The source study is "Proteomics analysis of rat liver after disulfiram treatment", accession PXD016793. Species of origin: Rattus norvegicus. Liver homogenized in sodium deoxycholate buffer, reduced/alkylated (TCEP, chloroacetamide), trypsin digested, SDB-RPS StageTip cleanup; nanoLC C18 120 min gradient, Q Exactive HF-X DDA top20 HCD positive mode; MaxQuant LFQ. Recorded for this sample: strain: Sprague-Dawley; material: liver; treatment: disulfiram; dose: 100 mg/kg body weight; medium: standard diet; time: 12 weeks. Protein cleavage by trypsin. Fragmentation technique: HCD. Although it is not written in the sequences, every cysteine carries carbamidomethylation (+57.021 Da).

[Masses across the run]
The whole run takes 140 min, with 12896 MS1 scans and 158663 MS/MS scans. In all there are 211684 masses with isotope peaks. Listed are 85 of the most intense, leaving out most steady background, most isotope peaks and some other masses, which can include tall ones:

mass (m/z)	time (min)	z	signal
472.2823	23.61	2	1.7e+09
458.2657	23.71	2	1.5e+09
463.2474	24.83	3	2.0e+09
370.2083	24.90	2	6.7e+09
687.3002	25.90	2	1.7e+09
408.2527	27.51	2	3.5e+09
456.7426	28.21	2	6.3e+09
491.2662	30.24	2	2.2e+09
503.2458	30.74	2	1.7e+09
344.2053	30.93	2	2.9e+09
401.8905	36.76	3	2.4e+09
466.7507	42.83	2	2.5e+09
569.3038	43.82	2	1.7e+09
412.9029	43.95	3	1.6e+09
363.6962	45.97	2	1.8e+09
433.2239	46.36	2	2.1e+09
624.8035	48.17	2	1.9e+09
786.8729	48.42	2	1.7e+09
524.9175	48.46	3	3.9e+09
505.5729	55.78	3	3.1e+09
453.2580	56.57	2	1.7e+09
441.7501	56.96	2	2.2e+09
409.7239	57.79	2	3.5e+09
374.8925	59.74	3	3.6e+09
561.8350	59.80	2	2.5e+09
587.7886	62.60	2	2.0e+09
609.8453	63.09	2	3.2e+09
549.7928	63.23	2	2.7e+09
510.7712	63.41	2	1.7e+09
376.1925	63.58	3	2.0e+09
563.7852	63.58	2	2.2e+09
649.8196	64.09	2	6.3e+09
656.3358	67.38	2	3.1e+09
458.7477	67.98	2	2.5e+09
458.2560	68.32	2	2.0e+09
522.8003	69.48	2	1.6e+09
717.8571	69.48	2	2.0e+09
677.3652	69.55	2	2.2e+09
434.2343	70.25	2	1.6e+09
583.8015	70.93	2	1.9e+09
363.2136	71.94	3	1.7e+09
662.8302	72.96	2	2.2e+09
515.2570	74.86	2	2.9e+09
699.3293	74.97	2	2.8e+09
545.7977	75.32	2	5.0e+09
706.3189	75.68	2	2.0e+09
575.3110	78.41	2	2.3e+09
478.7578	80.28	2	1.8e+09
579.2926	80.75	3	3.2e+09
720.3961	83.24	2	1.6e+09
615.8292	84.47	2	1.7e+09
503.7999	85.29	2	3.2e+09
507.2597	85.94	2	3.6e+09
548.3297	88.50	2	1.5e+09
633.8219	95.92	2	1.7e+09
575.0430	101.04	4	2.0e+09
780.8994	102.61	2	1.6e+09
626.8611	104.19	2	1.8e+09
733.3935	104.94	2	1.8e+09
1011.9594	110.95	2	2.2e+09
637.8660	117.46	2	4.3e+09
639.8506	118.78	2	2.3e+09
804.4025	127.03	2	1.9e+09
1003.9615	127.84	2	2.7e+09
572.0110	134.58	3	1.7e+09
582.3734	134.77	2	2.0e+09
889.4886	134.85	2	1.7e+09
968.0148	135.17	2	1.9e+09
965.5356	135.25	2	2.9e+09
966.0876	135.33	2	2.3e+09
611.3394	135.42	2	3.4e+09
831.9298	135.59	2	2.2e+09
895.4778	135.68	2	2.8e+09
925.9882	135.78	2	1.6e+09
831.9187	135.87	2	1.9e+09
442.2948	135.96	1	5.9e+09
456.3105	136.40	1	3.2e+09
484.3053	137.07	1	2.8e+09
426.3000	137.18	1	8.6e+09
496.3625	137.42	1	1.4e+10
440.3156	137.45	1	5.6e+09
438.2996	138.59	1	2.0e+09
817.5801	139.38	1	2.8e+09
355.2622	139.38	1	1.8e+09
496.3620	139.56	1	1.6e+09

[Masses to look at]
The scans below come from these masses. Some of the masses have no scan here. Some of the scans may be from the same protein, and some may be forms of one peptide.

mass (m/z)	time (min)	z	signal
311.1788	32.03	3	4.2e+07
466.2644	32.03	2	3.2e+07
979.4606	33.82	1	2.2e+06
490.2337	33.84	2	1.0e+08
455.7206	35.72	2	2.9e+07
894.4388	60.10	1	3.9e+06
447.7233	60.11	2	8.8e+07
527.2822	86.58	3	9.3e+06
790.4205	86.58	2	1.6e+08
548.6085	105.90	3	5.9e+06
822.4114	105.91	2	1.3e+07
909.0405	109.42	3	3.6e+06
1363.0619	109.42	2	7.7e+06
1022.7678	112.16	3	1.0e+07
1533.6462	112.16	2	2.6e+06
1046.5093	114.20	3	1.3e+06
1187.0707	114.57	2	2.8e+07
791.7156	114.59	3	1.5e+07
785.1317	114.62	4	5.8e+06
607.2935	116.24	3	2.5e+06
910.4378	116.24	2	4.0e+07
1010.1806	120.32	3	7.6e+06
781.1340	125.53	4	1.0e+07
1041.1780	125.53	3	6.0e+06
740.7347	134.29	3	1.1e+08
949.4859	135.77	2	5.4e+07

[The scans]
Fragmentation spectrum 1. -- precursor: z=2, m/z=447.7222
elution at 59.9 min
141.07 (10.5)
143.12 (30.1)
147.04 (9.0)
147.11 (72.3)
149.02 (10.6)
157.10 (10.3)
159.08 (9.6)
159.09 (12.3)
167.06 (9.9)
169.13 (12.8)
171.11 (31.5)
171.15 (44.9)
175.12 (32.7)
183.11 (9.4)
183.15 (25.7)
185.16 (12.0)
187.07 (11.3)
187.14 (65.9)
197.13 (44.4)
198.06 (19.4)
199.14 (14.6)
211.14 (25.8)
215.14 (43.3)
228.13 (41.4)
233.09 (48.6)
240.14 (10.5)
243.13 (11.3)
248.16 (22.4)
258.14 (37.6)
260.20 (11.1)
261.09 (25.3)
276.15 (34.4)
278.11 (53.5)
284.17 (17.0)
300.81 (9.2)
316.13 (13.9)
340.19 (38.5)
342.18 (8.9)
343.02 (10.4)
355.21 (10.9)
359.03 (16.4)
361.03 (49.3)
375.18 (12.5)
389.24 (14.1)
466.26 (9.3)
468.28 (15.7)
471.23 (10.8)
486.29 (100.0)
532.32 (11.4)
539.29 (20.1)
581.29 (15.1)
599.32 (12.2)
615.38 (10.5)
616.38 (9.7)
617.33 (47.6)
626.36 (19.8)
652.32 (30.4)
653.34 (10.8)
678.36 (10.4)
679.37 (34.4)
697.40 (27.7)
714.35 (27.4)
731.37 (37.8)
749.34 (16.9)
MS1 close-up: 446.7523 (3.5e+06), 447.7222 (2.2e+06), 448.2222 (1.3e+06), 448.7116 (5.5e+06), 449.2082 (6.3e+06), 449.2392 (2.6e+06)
Fragment ions: y1 (147.11), y2 (276.15), y3 (389.24), y4 (486.29), y5 (617.33), y6 (731.37), b2 (278.11), y2-H2O (258.14), y4-H2O (468.28), y5-H2O (599.32), y6-NH3 (714.35), b2-NH3 (261.09), int(PLE) (340.19), int(MPL) (342.18), int(MPLE) (471.23)
Best match: YNMPLEK (prob. 99%)

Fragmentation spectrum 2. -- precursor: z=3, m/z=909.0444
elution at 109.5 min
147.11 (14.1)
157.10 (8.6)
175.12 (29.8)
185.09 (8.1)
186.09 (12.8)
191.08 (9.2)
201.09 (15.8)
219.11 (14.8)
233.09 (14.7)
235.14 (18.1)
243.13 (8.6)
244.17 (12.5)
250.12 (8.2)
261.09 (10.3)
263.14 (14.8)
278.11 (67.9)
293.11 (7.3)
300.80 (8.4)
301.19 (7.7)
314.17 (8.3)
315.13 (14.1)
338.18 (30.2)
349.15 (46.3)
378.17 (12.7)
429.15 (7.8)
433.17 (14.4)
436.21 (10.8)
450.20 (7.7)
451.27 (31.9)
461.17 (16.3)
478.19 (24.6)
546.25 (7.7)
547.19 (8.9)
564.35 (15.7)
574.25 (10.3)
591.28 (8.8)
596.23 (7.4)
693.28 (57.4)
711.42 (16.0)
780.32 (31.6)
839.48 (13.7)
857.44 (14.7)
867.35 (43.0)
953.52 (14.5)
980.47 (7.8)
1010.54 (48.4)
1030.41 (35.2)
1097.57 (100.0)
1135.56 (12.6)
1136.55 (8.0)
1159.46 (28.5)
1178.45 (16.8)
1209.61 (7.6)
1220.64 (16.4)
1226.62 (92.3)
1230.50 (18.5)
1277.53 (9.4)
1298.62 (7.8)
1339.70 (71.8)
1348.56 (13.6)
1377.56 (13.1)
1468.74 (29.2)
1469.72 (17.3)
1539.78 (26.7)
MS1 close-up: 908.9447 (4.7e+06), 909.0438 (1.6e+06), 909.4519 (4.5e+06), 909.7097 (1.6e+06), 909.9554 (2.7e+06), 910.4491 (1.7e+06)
Fragment ions: y1 (147.11), y4 (436.21), y5 (596.23), y6 (693.28), y7 (780.32), y8 (867.35), y9 (1030.41), y10 (1159.46), y11 (1230.50), y12 (1377.56), b2 (263.14), b3 (378.17), b9 (1178.45), b10 (1277.53), b11 (1348.56), a2 (235.14)
Best match: VYDYYETDEVAFAEYSSPCSSDK (prob. 99%)
Looks chimeric with: YNAELESGNQFLLYR, charge 2, m/z 908.95; its peaks: y1 (175.12), b2 (278.11), y2 (338.18), b3 (349.15), y3 (451.27), b4 (478.19), y4 (564.35), b5 (591.28), y5 (711.42), y6 (839.48), y7 (953.52), y8 (1010.54), y9 (1097.57), y10 (1226.62), y11 (1339.70), y12 (1468.74), y13 (1539.78)

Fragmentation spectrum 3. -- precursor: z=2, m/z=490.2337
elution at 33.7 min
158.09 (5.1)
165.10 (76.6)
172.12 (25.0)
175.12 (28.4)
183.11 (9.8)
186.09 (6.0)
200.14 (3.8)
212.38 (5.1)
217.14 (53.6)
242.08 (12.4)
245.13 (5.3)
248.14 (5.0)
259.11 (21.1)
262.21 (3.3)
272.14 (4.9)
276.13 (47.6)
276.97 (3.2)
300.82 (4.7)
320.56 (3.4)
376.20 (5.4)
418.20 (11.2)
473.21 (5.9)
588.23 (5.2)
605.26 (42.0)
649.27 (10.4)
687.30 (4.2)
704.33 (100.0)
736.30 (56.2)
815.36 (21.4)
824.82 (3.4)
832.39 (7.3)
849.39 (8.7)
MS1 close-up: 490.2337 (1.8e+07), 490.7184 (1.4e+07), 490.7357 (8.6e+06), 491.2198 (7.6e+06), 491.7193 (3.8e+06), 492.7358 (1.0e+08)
Fragment ions: y1 (175.12), y3 (376.20), y5 (605.26), y6 (704.33), y7 (832.39), b2 (276.13), y1-NH3 (158.09), y2-NH3 (272.14), y5-NH3 (588.23), y6-NH3 (687.30), y7-NH3 (815.36), b2-NH3 (259.11), a2 (248.14)
Best match: FQVDNSNR (prob. 99%)

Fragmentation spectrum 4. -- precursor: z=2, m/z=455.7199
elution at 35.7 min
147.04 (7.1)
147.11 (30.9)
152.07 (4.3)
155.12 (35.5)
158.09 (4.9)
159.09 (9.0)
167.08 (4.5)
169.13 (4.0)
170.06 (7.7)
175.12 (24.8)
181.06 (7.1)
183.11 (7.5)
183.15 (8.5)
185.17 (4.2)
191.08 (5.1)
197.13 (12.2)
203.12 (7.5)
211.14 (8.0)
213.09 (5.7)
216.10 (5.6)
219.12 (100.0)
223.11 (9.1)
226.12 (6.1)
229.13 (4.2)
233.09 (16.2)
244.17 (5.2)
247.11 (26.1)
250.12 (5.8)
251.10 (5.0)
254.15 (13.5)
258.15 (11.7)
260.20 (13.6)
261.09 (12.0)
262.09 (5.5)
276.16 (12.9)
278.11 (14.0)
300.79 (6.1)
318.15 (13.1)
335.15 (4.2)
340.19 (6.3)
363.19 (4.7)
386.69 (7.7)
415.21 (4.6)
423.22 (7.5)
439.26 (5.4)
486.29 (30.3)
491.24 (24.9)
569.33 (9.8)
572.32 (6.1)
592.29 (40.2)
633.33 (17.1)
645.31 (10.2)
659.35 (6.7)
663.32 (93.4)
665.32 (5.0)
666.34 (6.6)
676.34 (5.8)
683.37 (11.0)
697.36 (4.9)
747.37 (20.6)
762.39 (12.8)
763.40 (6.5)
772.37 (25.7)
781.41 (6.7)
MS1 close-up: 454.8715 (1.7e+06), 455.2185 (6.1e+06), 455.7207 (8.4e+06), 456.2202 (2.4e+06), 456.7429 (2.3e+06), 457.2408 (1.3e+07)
Compared with scan 1, the neutral mass is about 16.00 Da heavier. Recurring here: that scan's b2, y1, y2 and y4. Shifted by that mass: scan 1's y5 to 633.33, y6 to 747.37.
Fragment ions: y1 (147.11), y2 (276.16), y4 (486.29), y5 (633.33), y6 (747.37), b2 (278.11), y2-H2O (258.15), y5-CH4SO (569.33), y6-CH4SO (683.37), b2-NH3 (261.09), a2 (250.12)
Best match: YNM[+15.9949]PLEK (prob. 95%)

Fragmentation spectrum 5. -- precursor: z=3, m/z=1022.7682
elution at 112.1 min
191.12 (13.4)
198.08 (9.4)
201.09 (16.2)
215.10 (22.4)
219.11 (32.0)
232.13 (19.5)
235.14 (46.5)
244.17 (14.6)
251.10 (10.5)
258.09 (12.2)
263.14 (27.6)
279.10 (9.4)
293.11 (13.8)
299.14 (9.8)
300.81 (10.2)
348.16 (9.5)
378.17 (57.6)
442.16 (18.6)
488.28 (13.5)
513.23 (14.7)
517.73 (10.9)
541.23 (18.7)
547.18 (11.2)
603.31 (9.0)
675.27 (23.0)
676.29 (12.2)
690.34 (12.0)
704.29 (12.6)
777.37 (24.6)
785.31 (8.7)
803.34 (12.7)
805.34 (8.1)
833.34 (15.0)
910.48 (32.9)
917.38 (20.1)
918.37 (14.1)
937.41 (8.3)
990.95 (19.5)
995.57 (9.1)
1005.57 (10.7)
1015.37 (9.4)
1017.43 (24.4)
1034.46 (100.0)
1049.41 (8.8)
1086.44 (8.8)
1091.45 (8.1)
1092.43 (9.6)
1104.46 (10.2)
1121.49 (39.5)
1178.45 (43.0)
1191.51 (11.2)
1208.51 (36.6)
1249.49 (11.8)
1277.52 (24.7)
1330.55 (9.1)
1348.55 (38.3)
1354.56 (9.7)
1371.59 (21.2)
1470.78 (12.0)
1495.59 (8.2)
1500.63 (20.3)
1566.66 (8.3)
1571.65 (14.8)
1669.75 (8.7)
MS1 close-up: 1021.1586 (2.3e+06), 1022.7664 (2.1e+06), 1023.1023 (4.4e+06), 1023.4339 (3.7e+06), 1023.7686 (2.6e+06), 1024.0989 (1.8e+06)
Against scan 2, the neutral mass is about 341.17 Da heavier. Shared peaks include that scan's b2, b3, b9, b10 and b11. Moved by the same mass: that scan's y1 to 488.28 (y4 here), y4 to 777.37 (y7 here), y5 to 937.41 (y8 here), y6 to 1034.46 (y9 here), y7 to 1121.49 (y10 here).
Fragment ions: y2 (232.13), y4 (488.28), y5 (603.31), y6 (690.34), y7 (777.37), y8 (937.41), y9 (1034.46), y9²⁺ (517.73), y10 (1121.49), y11 (1208.51), y12 (1371.59), y13 (1500.63), y14 (1571.65), b2 (263.14), b3 (378.17), b4 (541.23), b5 (704.29), b6 (833.34), b8 (1049.41), b9 (1178.45), b10 (1277.52), b11 (1348.55), b13 (1566.66), y2-NH3 (215.10), y9-NH3 (1017.43), y10-NH3 (1104.46), y11-NH3 (1191.51), y12-NH3 (1354.56), b11-H2O (1330.55), a2 (235.14), a4 (513.23), a6 (805.34), int(AF-CO) (191.12), int(AE) (201.09), int(AF) (219.11), int(YS) (251.10), int(PC) (258.09), int(YD) (279.10), int(YE) (293.11), int(FAE) (348.16), int(YDY) (442.16), int(PCSSD) (547.18), int(PCSSDK) (675.27)
Best match: VYDYYETDEVAFAEYSSPCSSDKQNV (prob. 99%)

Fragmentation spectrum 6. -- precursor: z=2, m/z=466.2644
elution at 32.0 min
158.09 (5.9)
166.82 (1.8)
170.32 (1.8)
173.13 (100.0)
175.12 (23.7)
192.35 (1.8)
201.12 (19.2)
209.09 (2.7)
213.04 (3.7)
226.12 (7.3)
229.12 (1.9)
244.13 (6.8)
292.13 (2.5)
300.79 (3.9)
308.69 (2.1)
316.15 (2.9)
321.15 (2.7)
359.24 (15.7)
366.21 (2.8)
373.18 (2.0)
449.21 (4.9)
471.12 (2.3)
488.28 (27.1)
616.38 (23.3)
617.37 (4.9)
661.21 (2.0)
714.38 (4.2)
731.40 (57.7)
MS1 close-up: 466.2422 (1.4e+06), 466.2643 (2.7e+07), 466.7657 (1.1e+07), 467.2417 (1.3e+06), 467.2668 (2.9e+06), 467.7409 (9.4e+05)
Fragment ions: y1 (175.12), y3 (359.24), y4 (488.28), y5 (616.38), y5²⁺ (308.69), y6 (731.40), y6²⁺ (366.21), b2 (201.12), b3 (316.15), y1-NH3 (158.09), y6-NH3 (714.38), a2 (173.13), int(LD) (229.12), int(DK) (244.13)
Best match: SLDKEAIR (prob. 99%)

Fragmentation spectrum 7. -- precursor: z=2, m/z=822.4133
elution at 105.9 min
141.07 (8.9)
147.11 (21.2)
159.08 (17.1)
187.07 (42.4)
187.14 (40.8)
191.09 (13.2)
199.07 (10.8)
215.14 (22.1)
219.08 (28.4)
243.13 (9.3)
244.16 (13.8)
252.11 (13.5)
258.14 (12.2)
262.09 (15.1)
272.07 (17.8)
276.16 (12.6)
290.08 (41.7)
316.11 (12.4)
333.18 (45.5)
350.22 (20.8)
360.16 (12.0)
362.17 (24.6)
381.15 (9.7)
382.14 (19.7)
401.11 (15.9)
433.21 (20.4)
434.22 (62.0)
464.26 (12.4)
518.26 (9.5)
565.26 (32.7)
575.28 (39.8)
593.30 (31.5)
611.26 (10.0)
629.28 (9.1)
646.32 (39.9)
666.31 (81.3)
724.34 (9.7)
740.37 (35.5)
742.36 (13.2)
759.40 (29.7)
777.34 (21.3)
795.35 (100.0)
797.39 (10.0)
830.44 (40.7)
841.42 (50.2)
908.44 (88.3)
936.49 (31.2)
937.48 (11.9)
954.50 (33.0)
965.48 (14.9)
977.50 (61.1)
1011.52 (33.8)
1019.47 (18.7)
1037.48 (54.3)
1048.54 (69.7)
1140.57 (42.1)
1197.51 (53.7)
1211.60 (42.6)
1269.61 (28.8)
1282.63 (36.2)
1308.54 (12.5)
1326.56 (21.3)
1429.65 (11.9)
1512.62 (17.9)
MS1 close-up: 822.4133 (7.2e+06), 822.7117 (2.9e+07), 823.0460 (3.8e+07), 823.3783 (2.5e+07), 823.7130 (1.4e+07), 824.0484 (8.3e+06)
Fragment ions: y1 (147.11), y2 (276.16), y4 (518.26), y5 (575.28), y6 (646.32), y7 (759.40), y8 (830.44), y9 (977.50), y10 (1048.54), y11 (1211.60), y12 (1282.63), b2 (215.14), b3 (362.17), b4 (433.21), y2-H2O (258.14), a2 (187.14), int(M[+15.9949]AY) (382.14)
Best match: TLM[+15.9949]AYAFALAGNQEK (prob. 90%)
Looks chimeric with: VIHNEFTLGEECELETMTGEK, charge 3, m/z 822.71; its peaks: y3 (333.18), b3 (350.22), y4 (434.22), b4 (464.26), y5 (565.26), b5 (593.30), y6 (666.31), b6 (740.37), y7 (795.35), b7 (841.42), y8 (908.44), b8 (954.50), b9 (1011.52), y9 (1037.48), b10 (1140.57), y10 (1197.51), b11 (1269.61), y11 (1326.56), y13 (1512.62)

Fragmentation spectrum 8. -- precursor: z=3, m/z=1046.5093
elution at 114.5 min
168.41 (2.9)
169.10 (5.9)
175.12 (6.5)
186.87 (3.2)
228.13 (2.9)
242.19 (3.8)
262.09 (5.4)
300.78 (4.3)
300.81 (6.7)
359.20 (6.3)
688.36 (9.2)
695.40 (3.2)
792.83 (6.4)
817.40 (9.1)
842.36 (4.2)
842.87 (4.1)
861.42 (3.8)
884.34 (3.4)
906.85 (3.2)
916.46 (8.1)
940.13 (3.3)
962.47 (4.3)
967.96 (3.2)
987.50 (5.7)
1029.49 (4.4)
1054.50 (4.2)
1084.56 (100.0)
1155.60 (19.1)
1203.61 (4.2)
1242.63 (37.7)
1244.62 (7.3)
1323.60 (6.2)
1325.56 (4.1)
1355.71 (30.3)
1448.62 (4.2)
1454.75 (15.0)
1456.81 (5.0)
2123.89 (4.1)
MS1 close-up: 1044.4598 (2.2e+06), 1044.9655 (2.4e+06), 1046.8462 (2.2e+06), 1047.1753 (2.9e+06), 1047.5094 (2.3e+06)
Fragment ions: y1 (175.12), y3 (359.20), y6 (688.36), y7 (817.40), y8 (916.46), y9 (987.50), y10 (1084.56), y11 (1155.60), y12 (1242.63), y13 (1355.71), b2 (242.19), b10 (1323.60), b12²⁺ (792.83), b13²⁺ (842.36), y4-NH3²⁺ (228.13), y19-NH3²⁺ (1029.49), int(AP) (169.10), int(NM[+15.9949]) (262.09)
Best match: IKHPTYCYEMNM[+15.9949]VVLSAPAVESELSPR (prob. 65%); or IKHPTYCYEM[+15.9949]NMVVLSAPAVESELSPR (prob. 35%)
Positional isomers that this scan does not fully resolve.

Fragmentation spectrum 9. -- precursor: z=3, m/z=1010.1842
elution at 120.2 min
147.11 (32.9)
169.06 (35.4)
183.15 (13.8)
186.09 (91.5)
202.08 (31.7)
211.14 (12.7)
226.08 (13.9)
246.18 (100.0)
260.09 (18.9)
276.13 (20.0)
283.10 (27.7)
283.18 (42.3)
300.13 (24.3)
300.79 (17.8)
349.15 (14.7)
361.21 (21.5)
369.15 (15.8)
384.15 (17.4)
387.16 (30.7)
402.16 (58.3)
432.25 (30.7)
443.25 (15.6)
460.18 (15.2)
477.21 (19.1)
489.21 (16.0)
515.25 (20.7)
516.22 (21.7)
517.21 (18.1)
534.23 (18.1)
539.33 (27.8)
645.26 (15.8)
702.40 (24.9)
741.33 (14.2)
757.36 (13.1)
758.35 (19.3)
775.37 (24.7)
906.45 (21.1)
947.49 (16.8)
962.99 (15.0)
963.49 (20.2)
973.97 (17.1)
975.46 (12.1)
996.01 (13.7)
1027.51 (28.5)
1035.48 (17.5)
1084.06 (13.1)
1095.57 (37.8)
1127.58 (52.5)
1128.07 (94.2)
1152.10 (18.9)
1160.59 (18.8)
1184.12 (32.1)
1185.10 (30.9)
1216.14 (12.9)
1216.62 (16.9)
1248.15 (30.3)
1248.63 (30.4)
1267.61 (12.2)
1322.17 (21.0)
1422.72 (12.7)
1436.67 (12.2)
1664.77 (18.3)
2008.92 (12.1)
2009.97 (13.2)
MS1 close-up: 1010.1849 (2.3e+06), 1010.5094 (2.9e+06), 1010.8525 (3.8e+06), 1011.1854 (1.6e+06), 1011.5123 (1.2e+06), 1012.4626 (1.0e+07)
Fragment ions: y1 (147.11), y2 (246.18), y3 (361.21), y4 (432.25), y11 (1160.59), y17²⁺ (906.45), y18²⁺ (962.99), y19²⁺ (1027.51), y20²⁺ (1084.06), y21²⁺ (1127.58), y22²⁺ (1184.12), y23²⁺ (1248.15), b2 (186.09), b3 (300.13), b4 (387.16), b5 (534.23), b7 (775.37), y21-CH4SO²⁺ (1095.57), y23-CH4SO²⁺ (1216.14), b2-NH3 (169.06), b3-NH3 (283.10), b4-H2O (369.15), b5-H2O (516.22), b5-NH3 (517.21), b6-NH3 (645.26), b7-H2O (757.36), b7-NH3 (758.35), int(NS) (202.08), int(FQ) (276.13), int(NSF) (349.15), int(ISLE) (443.25), int(QNSF) (477.21), y18²⁺+i (963.49), y21²⁺+i (1128.07)
Best match: GQNSFQISLEISYTGSRPASNM[+15.9949]VIADVK (prob. 85%)

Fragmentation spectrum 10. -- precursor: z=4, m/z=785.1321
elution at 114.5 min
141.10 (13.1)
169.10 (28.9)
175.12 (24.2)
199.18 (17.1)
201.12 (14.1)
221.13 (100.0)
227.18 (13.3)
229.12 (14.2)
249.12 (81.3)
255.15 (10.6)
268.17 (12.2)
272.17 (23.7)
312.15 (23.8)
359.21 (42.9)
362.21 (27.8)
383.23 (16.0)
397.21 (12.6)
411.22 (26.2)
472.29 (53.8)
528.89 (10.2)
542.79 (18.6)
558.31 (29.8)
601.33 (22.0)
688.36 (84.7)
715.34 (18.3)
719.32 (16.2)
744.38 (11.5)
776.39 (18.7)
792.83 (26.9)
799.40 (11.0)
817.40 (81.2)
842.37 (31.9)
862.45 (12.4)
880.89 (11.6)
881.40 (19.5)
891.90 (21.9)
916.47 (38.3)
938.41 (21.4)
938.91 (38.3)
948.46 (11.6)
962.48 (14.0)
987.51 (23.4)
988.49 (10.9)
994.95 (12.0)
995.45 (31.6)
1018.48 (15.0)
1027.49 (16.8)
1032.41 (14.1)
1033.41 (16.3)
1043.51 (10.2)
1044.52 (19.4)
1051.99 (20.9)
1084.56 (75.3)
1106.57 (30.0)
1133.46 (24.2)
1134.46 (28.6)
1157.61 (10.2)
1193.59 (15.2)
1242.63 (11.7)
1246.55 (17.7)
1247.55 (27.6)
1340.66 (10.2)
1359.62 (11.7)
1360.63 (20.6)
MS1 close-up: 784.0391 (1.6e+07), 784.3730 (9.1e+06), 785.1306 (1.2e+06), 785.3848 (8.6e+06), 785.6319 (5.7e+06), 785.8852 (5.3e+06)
Fragment ions: y1 (175.12), y2 (272.17), y3 (359.21), y4 (472.29), y5 (601.33), y6 (688.36), y7 (817.40), y8 (916.47), y9 (987.51), y10 (1084.56), y10²⁺ (542.79), y12 (1242.63), b11²⁺ (719.32), b12²⁺ (792.83), b12³⁺ (528.89), b13²⁺ (842.37), b14²⁺ (891.90), b17²⁺ (1027.49), y2-NH3 (255.15), y7-H2O (799.40), b17-H2O²⁺ (1018.48), int(AP-CO) (141.10), int(AP) (169.10), int(LS) (201.12), int(VE) (229.12), int(PAV) (268.17), int(PAVE) (397.21)
Best match: IKHPTYCYEMNM[+15.9949]VVLSAPAVESELSPR (prob. 90%); or IKHPTYCYEM[+15.9949]NMVVLSAPAVESELSPR (prob. 10%)
Positional isomers that this scan does not fully resolve.

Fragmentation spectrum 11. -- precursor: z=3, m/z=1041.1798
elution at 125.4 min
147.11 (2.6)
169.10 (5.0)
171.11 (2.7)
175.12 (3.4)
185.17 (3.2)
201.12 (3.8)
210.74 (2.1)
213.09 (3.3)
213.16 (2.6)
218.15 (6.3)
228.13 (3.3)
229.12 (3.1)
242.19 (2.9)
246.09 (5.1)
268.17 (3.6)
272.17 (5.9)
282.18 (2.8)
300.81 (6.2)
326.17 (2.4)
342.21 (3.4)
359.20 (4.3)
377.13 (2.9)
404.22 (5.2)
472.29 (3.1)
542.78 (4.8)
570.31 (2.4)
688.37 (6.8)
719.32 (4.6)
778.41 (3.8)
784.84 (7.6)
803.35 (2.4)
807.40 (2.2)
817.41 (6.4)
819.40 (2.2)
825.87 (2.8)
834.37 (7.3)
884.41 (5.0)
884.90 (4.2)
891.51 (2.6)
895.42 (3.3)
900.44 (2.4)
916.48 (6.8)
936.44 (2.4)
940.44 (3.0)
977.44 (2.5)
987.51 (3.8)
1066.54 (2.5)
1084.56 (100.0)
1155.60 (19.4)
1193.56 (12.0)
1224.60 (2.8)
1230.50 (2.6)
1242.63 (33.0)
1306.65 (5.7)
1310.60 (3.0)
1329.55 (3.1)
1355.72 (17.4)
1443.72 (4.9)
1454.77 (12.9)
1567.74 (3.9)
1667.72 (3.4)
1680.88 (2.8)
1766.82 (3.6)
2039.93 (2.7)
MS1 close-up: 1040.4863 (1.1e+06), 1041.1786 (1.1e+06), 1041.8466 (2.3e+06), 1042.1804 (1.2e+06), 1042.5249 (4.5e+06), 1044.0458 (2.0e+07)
Against scan 10, this peptide measures about 15.98 Da lighter. Shared peaks include scan 10's y4, y6, y7, y8, y9, y10, y10²⁺ and y12. Shifted by that mass, divided by the ion's charge: scan 10's b12²⁺ to 784.84, b13²⁺ to 834.37.
Fragment ions: y1 (175.12), y2 (272.17), y3 (359.20), y4 (472.29), y6 (688.37), y7 (817.41), y8 (916.48), y9 (987.51), y10 (1084.56), y10²⁺ (542.78), y11 (1155.60), y12 (1242.63), y13 (1355.72), y14 (1454.77), b2 (242.19), b7 (900.44), b11²⁺ (719.32), b12²⁺ (784.84), b13 (1667.72), b13²⁺ (834.37), b14 (1766.82), b15²⁺ (940.44), y4-NH3²⁺ (228.13), y10-H2O (1066.54), int(AP) (169.10), int(AV) (171.11), int(VL-CO) (185.17), int(LS) (201.12), int(VL) (213.16), int(VE) (229.12), int(MN) (246.09), int(PAV) (268.17)
Best match: IKHPTYCYEMNMVVLSAPAVESELSPR (prob. 99%)

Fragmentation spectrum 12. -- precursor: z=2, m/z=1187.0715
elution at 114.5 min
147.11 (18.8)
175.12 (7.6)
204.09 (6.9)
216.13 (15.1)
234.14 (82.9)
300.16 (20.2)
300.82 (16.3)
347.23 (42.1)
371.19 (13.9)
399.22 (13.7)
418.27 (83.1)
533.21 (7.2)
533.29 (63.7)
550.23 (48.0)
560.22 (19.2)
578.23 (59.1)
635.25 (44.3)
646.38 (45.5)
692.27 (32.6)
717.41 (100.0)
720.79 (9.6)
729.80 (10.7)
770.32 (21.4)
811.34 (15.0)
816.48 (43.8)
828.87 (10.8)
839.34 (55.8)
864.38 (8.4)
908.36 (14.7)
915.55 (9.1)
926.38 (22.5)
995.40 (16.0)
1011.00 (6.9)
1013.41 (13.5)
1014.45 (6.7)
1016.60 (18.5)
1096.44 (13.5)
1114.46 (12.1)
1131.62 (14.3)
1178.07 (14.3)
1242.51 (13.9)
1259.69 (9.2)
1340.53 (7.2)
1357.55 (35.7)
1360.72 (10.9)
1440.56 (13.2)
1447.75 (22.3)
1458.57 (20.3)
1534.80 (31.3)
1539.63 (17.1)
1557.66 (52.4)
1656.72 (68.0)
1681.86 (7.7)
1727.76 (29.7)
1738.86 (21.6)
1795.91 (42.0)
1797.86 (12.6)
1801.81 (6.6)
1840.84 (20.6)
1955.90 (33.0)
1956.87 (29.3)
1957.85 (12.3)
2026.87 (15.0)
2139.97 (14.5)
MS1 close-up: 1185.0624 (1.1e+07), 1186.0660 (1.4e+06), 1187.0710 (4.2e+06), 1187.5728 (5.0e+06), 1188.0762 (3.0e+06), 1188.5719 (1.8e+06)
Fragment ions: y1 (147.11), y2 (234.14), y3 (347.23), y4 (418.27), y5 (533.29), y6 (646.38), y7 (717.41), y8 (816.48), y9 (915.55), y10 (1016.60), y11 (1131.62), y12 (1259.69), y13 (1360.72), y14 (1447.75), y15 (1534.80), y16 (1681.86), y17 (1738.86), y18 (1795.91), b5 (578.23), b6 (635.25), b7 (692.27), b8 (839.34), b9 (926.38), b10 (1013.41), b11 (1114.46), b12 (1242.51), b13 (1357.55), b14 (1458.57), b14²⁺ (729.80), b15 (1557.66), b16 (1656.72), b16²⁺ (828.87), b17 (1727.76), b17²⁺ (864.38), b18 (1840.84), b19 (1955.90), b21 (2139.97), y2-H2O (216.13), b5-H2O (560.22), b9-H2O (908.36), b10-H2O (995.40), b11-H2O (1096.44), b13-NH3 (1340.53), b14-H2O (1440.56), b14-H2O²⁺ (720.79), b15-H2O (1539.63), b15-H2O²⁺ (770.32), a5 (550.23), a8 (811.34), parent-H2O²⁺ (1178.07), int(ALD) (300.16), int(ALDA) (371.19), int(VALD) (399.22)
Best match: [-17.0265]-QQNSHGGFSSTQDTVVALDALSK (prob. 99%)

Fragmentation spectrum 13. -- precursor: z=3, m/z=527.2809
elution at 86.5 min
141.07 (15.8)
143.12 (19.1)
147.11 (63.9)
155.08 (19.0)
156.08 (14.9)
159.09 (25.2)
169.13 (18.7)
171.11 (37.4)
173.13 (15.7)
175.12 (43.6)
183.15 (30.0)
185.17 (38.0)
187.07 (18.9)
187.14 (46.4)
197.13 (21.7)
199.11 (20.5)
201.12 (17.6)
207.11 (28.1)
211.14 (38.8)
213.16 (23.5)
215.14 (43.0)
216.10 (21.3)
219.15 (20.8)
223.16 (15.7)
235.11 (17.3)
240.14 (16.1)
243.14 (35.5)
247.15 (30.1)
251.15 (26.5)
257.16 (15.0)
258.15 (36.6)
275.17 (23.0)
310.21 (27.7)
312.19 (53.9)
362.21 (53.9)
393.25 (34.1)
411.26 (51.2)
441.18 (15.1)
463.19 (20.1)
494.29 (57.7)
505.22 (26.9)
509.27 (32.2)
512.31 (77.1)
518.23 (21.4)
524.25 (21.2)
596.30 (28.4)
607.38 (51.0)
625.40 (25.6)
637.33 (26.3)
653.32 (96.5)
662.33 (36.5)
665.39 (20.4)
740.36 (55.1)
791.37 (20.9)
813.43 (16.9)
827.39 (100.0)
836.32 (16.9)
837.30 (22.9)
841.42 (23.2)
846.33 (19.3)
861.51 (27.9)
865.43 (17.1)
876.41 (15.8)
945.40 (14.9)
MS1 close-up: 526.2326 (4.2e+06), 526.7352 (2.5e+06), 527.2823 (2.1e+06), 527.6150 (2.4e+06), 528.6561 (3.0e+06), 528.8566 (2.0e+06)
Fragment ions: y1 (147.11), y2 (275.17), y3 (362.21), y4 (509.27), y5 (596.30), y6 (653.32), y7 (740.36), y8 (827.39), b2 (199.11), b3 (312.19), b4 (411.26), b5 (512.31), b6 (625.40), y2-H2O (257.16), y2-NH3 (258.15), b4-H2O (393.25), b5-H2O (494.29), b6-H2O (607.38), a2 (171.11), int(VT-CO) (173.13), int(PL-CO) (183.15), int(LV-CO) (185.17), int(TI-CO) (187.14), int(TI-H2O) (197.13), int(VT) (201.12), int(SF-CO) (207.11), int(PL) (211.14), int(LV) (213.16), int(TI) (215.14), int(QS) (216.10), int(SF) (235.11), int(PLV) (310.21)
Best match: TPLVTIQSSGSFSQK (prob. 99%)

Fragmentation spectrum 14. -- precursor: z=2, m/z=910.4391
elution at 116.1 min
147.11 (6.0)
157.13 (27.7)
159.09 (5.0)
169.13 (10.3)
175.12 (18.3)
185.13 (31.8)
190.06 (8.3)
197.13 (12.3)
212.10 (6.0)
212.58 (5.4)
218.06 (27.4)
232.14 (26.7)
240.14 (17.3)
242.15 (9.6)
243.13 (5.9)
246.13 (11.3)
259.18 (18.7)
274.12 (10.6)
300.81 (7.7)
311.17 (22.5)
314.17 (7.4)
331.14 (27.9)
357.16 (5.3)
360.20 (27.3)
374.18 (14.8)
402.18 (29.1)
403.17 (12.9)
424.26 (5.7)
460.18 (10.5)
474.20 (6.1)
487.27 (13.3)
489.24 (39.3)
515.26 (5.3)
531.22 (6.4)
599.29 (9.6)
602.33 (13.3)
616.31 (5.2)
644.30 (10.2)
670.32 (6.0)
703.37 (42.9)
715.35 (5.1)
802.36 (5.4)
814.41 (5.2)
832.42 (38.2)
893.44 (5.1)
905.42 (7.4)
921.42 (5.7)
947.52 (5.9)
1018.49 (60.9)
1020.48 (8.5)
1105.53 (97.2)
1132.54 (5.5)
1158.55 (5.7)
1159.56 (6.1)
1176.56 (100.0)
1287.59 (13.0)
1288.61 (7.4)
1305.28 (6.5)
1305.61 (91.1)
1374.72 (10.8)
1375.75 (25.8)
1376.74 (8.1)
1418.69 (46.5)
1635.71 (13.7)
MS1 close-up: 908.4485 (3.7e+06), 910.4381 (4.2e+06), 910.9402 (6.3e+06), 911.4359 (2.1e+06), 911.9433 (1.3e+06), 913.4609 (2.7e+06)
Fragment ions: y1 (175.12), y2 (232.14), y3 (360.20), y4 (489.24), y5 (602.33), y6 (703.37), y7 (832.42), y8 (1018.49), y9 (1105.53), y10 (1176.56), y11 (1305.61), y12 (1418.69), b2 (185.13), b3 (242.15), b4 (402.18), b5 (515.26), b6 (644.30), y7-H2O (814.41), y10-H2O (1158.55), y11-H2O (1287.59), a2 (157.13), a4 (374.18), a5 (487.27), a6 (616.31), int(GC-CO) (190.06), int(GC) (218.06), int(LE) (243.13), int(CL-CO) (246.13), int(CL) (274.12), int(LEA) (314.17), int(LGC) (331.14), int(CLE) (403.17), int(GCLE) (460.18), int(CLEA) (474.20), imm W (159.09), y10-H2O+i (1159.56)
Best match: ALGCLEASWETIEQGR (prob. 99%)

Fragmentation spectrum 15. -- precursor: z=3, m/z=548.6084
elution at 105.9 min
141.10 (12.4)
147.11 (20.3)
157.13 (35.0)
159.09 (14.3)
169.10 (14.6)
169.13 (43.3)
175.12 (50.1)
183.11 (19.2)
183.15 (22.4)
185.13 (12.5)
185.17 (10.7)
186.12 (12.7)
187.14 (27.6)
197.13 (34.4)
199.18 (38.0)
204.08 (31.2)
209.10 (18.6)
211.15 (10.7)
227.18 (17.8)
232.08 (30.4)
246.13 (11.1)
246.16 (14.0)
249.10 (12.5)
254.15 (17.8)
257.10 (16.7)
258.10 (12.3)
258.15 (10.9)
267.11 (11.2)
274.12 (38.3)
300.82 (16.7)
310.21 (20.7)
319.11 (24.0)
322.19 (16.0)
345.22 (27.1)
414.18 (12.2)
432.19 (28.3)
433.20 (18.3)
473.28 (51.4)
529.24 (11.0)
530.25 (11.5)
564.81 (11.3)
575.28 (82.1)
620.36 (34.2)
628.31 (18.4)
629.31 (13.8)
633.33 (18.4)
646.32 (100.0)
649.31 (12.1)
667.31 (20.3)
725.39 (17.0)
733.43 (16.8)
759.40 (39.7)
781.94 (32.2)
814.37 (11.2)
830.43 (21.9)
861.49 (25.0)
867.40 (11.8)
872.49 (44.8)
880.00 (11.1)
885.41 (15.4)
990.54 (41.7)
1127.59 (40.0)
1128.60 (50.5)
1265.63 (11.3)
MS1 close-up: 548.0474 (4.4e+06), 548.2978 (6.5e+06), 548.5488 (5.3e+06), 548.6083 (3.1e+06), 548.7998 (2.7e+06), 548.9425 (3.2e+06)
The same neutral mass as scan 7, at another charge and at about the same time. Shared peaks include that scan's y1, y5, y6, y7 and y8.
Fragment ions: y1 (147.11), y5 (575.28), y6 (646.32), y7 (759.40), y8 (830.43), b6 (667.31), b7 (814.37), b8 (885.41), y2-H2O (258.15), b2-H2O (197.13), b6-H2O (649.31), b8-H2O (867.40), a2 (187.14)
Best match: TLM[+15.9949]AYAFALAGNQEK (prob. 99%)
Looks chimeric with: LCASPVLLAHHEQLFQVAR, charge 4, m/z 548.04; its peaks: y1 (175.12), y2 (246.16), b2 (274.12), y3 (345.22), b4 (432.19), y4 (473.28), b5 (529.24), b6 (628.31), y6 (733.43), y7 (861.49)

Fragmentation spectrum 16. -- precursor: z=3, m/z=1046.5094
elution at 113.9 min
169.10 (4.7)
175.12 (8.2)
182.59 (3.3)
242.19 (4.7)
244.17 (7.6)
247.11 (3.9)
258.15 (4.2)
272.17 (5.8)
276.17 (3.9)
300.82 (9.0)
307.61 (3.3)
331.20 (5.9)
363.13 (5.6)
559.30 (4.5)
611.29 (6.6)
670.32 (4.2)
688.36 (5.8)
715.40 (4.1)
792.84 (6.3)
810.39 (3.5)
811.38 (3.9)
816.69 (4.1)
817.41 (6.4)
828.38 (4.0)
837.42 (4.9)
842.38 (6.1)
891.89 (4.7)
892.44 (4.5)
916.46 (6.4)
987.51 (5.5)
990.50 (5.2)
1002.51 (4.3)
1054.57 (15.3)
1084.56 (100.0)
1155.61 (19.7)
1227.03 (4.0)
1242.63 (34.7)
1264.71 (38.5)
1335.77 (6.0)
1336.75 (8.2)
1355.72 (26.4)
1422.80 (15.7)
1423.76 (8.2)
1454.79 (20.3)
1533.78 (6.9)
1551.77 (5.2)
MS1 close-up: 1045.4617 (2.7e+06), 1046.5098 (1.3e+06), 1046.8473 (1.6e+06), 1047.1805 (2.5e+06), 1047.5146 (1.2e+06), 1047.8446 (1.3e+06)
The same neutral mass as scan 10, in a different charge state. A modification may sit on another residue here, which would move the fragments between the two sites. The peaks in common include that scan's y1, y2, y6, y7, y8, y9, y10 and y12.
Fragment ions: y1 (175.12), y2 (272.17), y6 (688.36), y7 (817.41), y8 (916.46), y9 (987.51), y10 (1084.56), y11 (1155.61), y12 (1242.63), y13 (1355.72), y14 (1454.79), b2 (242.19), b12²⁺ (792.84), b13²⁺ (842.38), b14²⁺ (891.89), int(AP) (169.10)
Best match: IKHPTYCYEM[+15.9949]NMVVLSAPAVESELSPR (prob. 55%); or IKHPTYCYEMNM[+15.9949]VVLSAPAVESELSPR (prob. 45%)
Positional isomers that this scan does not fully resolve.
Looks chimeric with: VAENGAQSAPLPLEGVDISPK, charge 2, m/z 1046.55; its peaks: y2 (244.17), y3 (331.20), b7 (670.32), y7 (715.40), y10 (1054.57), y12 (1264.71)

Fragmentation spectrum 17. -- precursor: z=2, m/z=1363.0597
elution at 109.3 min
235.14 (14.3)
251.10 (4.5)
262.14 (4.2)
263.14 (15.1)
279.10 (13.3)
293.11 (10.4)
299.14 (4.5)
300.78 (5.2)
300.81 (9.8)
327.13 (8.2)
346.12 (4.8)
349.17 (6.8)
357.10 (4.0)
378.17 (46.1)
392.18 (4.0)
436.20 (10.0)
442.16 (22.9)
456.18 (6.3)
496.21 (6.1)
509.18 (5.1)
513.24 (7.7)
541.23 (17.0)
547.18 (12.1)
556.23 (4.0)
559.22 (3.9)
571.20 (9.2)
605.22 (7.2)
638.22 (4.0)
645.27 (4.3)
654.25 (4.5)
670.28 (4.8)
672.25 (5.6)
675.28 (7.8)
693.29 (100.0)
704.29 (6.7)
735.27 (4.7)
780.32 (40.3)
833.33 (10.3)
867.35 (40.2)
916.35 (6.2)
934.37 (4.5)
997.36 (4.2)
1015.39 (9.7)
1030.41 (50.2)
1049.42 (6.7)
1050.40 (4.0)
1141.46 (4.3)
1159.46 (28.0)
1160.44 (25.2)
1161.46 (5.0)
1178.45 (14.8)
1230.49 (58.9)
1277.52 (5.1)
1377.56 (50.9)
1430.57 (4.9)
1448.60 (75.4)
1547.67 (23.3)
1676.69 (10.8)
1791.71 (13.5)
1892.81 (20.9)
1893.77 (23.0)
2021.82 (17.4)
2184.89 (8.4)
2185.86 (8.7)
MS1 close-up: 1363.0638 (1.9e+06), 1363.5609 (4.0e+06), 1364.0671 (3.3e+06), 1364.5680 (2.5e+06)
Same neutral mass as scan 2, in a different charge state and at about the same time. Recurring here: scan 2's y4, y6, y7, y8, y9, y10, y11 and y12.
Fragment ions: y2 (262.14), y3 (349.17), y4 (436.20), y6 (693.29), y7 (780.32), y8 (867.35), y9 (1030.41), y10 (1159.46), y11 (1230.49), y12 (1377.56), y13 (1448.60), y14 (1547.67), y15 (1676.69), y16 (1791.71), y17 (1892.81), y18 (2021.82), y19 (2184.89), b2 (263.14), b3 (378.17), b4 (541.23), b5 (704.29), b6 (833.33), b7 (934.37), b8 (1049.42), b9 (1178.45), b10 (1277.52), y6-H2O (675.28), y10-H2O (1141.46), y13-H2O (1430.57), b9-H2O (1160.44), a2 (235.14), a4 (513.24), int(YS) (251.10), int(YD) (279.10), int(YE) (293.11), int(YY-CO) (299.14), int(YY) (327.13), int(ETD) (346.12), int(YDY) (442.16), int(YYE) (456.18), int(YETD) (509.18), int(PCSSD) (547.18), int(DYYE) (571.20), int(YDYY) (605.22)
Best match: VYDYYETDEVAFAEYSSPCSSDK (prob. 99%)

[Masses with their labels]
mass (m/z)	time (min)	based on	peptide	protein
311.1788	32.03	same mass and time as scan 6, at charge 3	SLDKEAIR	Mug1
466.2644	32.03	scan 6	SLDKEAIR	Mug1
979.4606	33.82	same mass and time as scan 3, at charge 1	FQVDNSNR	Mug1
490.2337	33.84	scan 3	FQVDNSNR	Mug1
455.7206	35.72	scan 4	YNM[+15.9949]PLEK	Mug1
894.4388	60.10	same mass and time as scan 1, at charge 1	YNMPLEK	Mug1
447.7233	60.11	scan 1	YNMPLEK	Mug1
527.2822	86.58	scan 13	TPLVTIQSSGSFSQK	Mug1
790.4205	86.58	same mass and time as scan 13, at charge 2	TPLVTIQSSGSFSQK	Mug1
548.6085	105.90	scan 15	TLM[+15.9949]AYAFALAGNQEK	Mug1
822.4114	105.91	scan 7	TLM[+15.9949]AYAFALAGNQEK	Mug1
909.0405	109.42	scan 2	VYDYYETDEVAFAEYSSPCSSDK	Mug1 (or a close relative)
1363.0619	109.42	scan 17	VYDYYETDEVAFAEYSSPCSSDK	Mug1 (or a close relative)
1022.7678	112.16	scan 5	VYDYYETDEVAFAEYSSPCSSDKQNV	Mug1 (or a close relative)
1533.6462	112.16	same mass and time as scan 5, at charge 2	VYDYYETDEVAFAEYSSPCSSDKQNV	Mug1 (or a close relative)
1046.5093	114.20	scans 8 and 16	IKHPTYCYEMNM[+15.9949]VVLSAPAVESELSPR (site uncertain)	Mug1
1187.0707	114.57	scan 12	[-17.0265]-QQNSHGGFSSTQDTVVALDALSK	Mug1 (or a close relative)
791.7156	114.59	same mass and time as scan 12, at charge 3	[-17.0265]-QQNSHGGFSSTQDTVVALDALSK	Mug1 (or a close relative)
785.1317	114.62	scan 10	IKHPTYCYEMNM[+15.9949]VVLSAPAVESELSPR (site uncertain)	Mug1
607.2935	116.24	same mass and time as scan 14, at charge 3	ALGCLEASWETIEQGR	Mug1 (or a close relative)
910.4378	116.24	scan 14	ALGCLEASWETIEQGR	Mug1 (or a close relative)
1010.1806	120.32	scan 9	GQNSFQISLEISYTGSRPASNM[+15.9949]VIADVK	Mug1 (or a close relative)
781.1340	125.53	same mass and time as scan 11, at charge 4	IKHPTYCYEMNMVVLSAPAVESELSPR	Mug1
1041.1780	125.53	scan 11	IKHPTYCYEMNMVVLSAPAVESELSPR	Mug1
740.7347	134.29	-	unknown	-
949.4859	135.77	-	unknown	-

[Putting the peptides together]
- Scans 1, 2, 3, 4, 5, 6, 7, 8, 9, 10, 11, 12, 13, 14, 15, 16 and 17: 11 peptides of Murinoglobulin-1 (Mug1, Q03626). These scans cover residues 683-709, 1137-1152, 1161-1175, 1182-1189, 1254-1276, 1288-1310, 1343-1349, 1370-1397 and 1462-1487 of its 1487 residues. 5 of the peptides could also come from a close relative.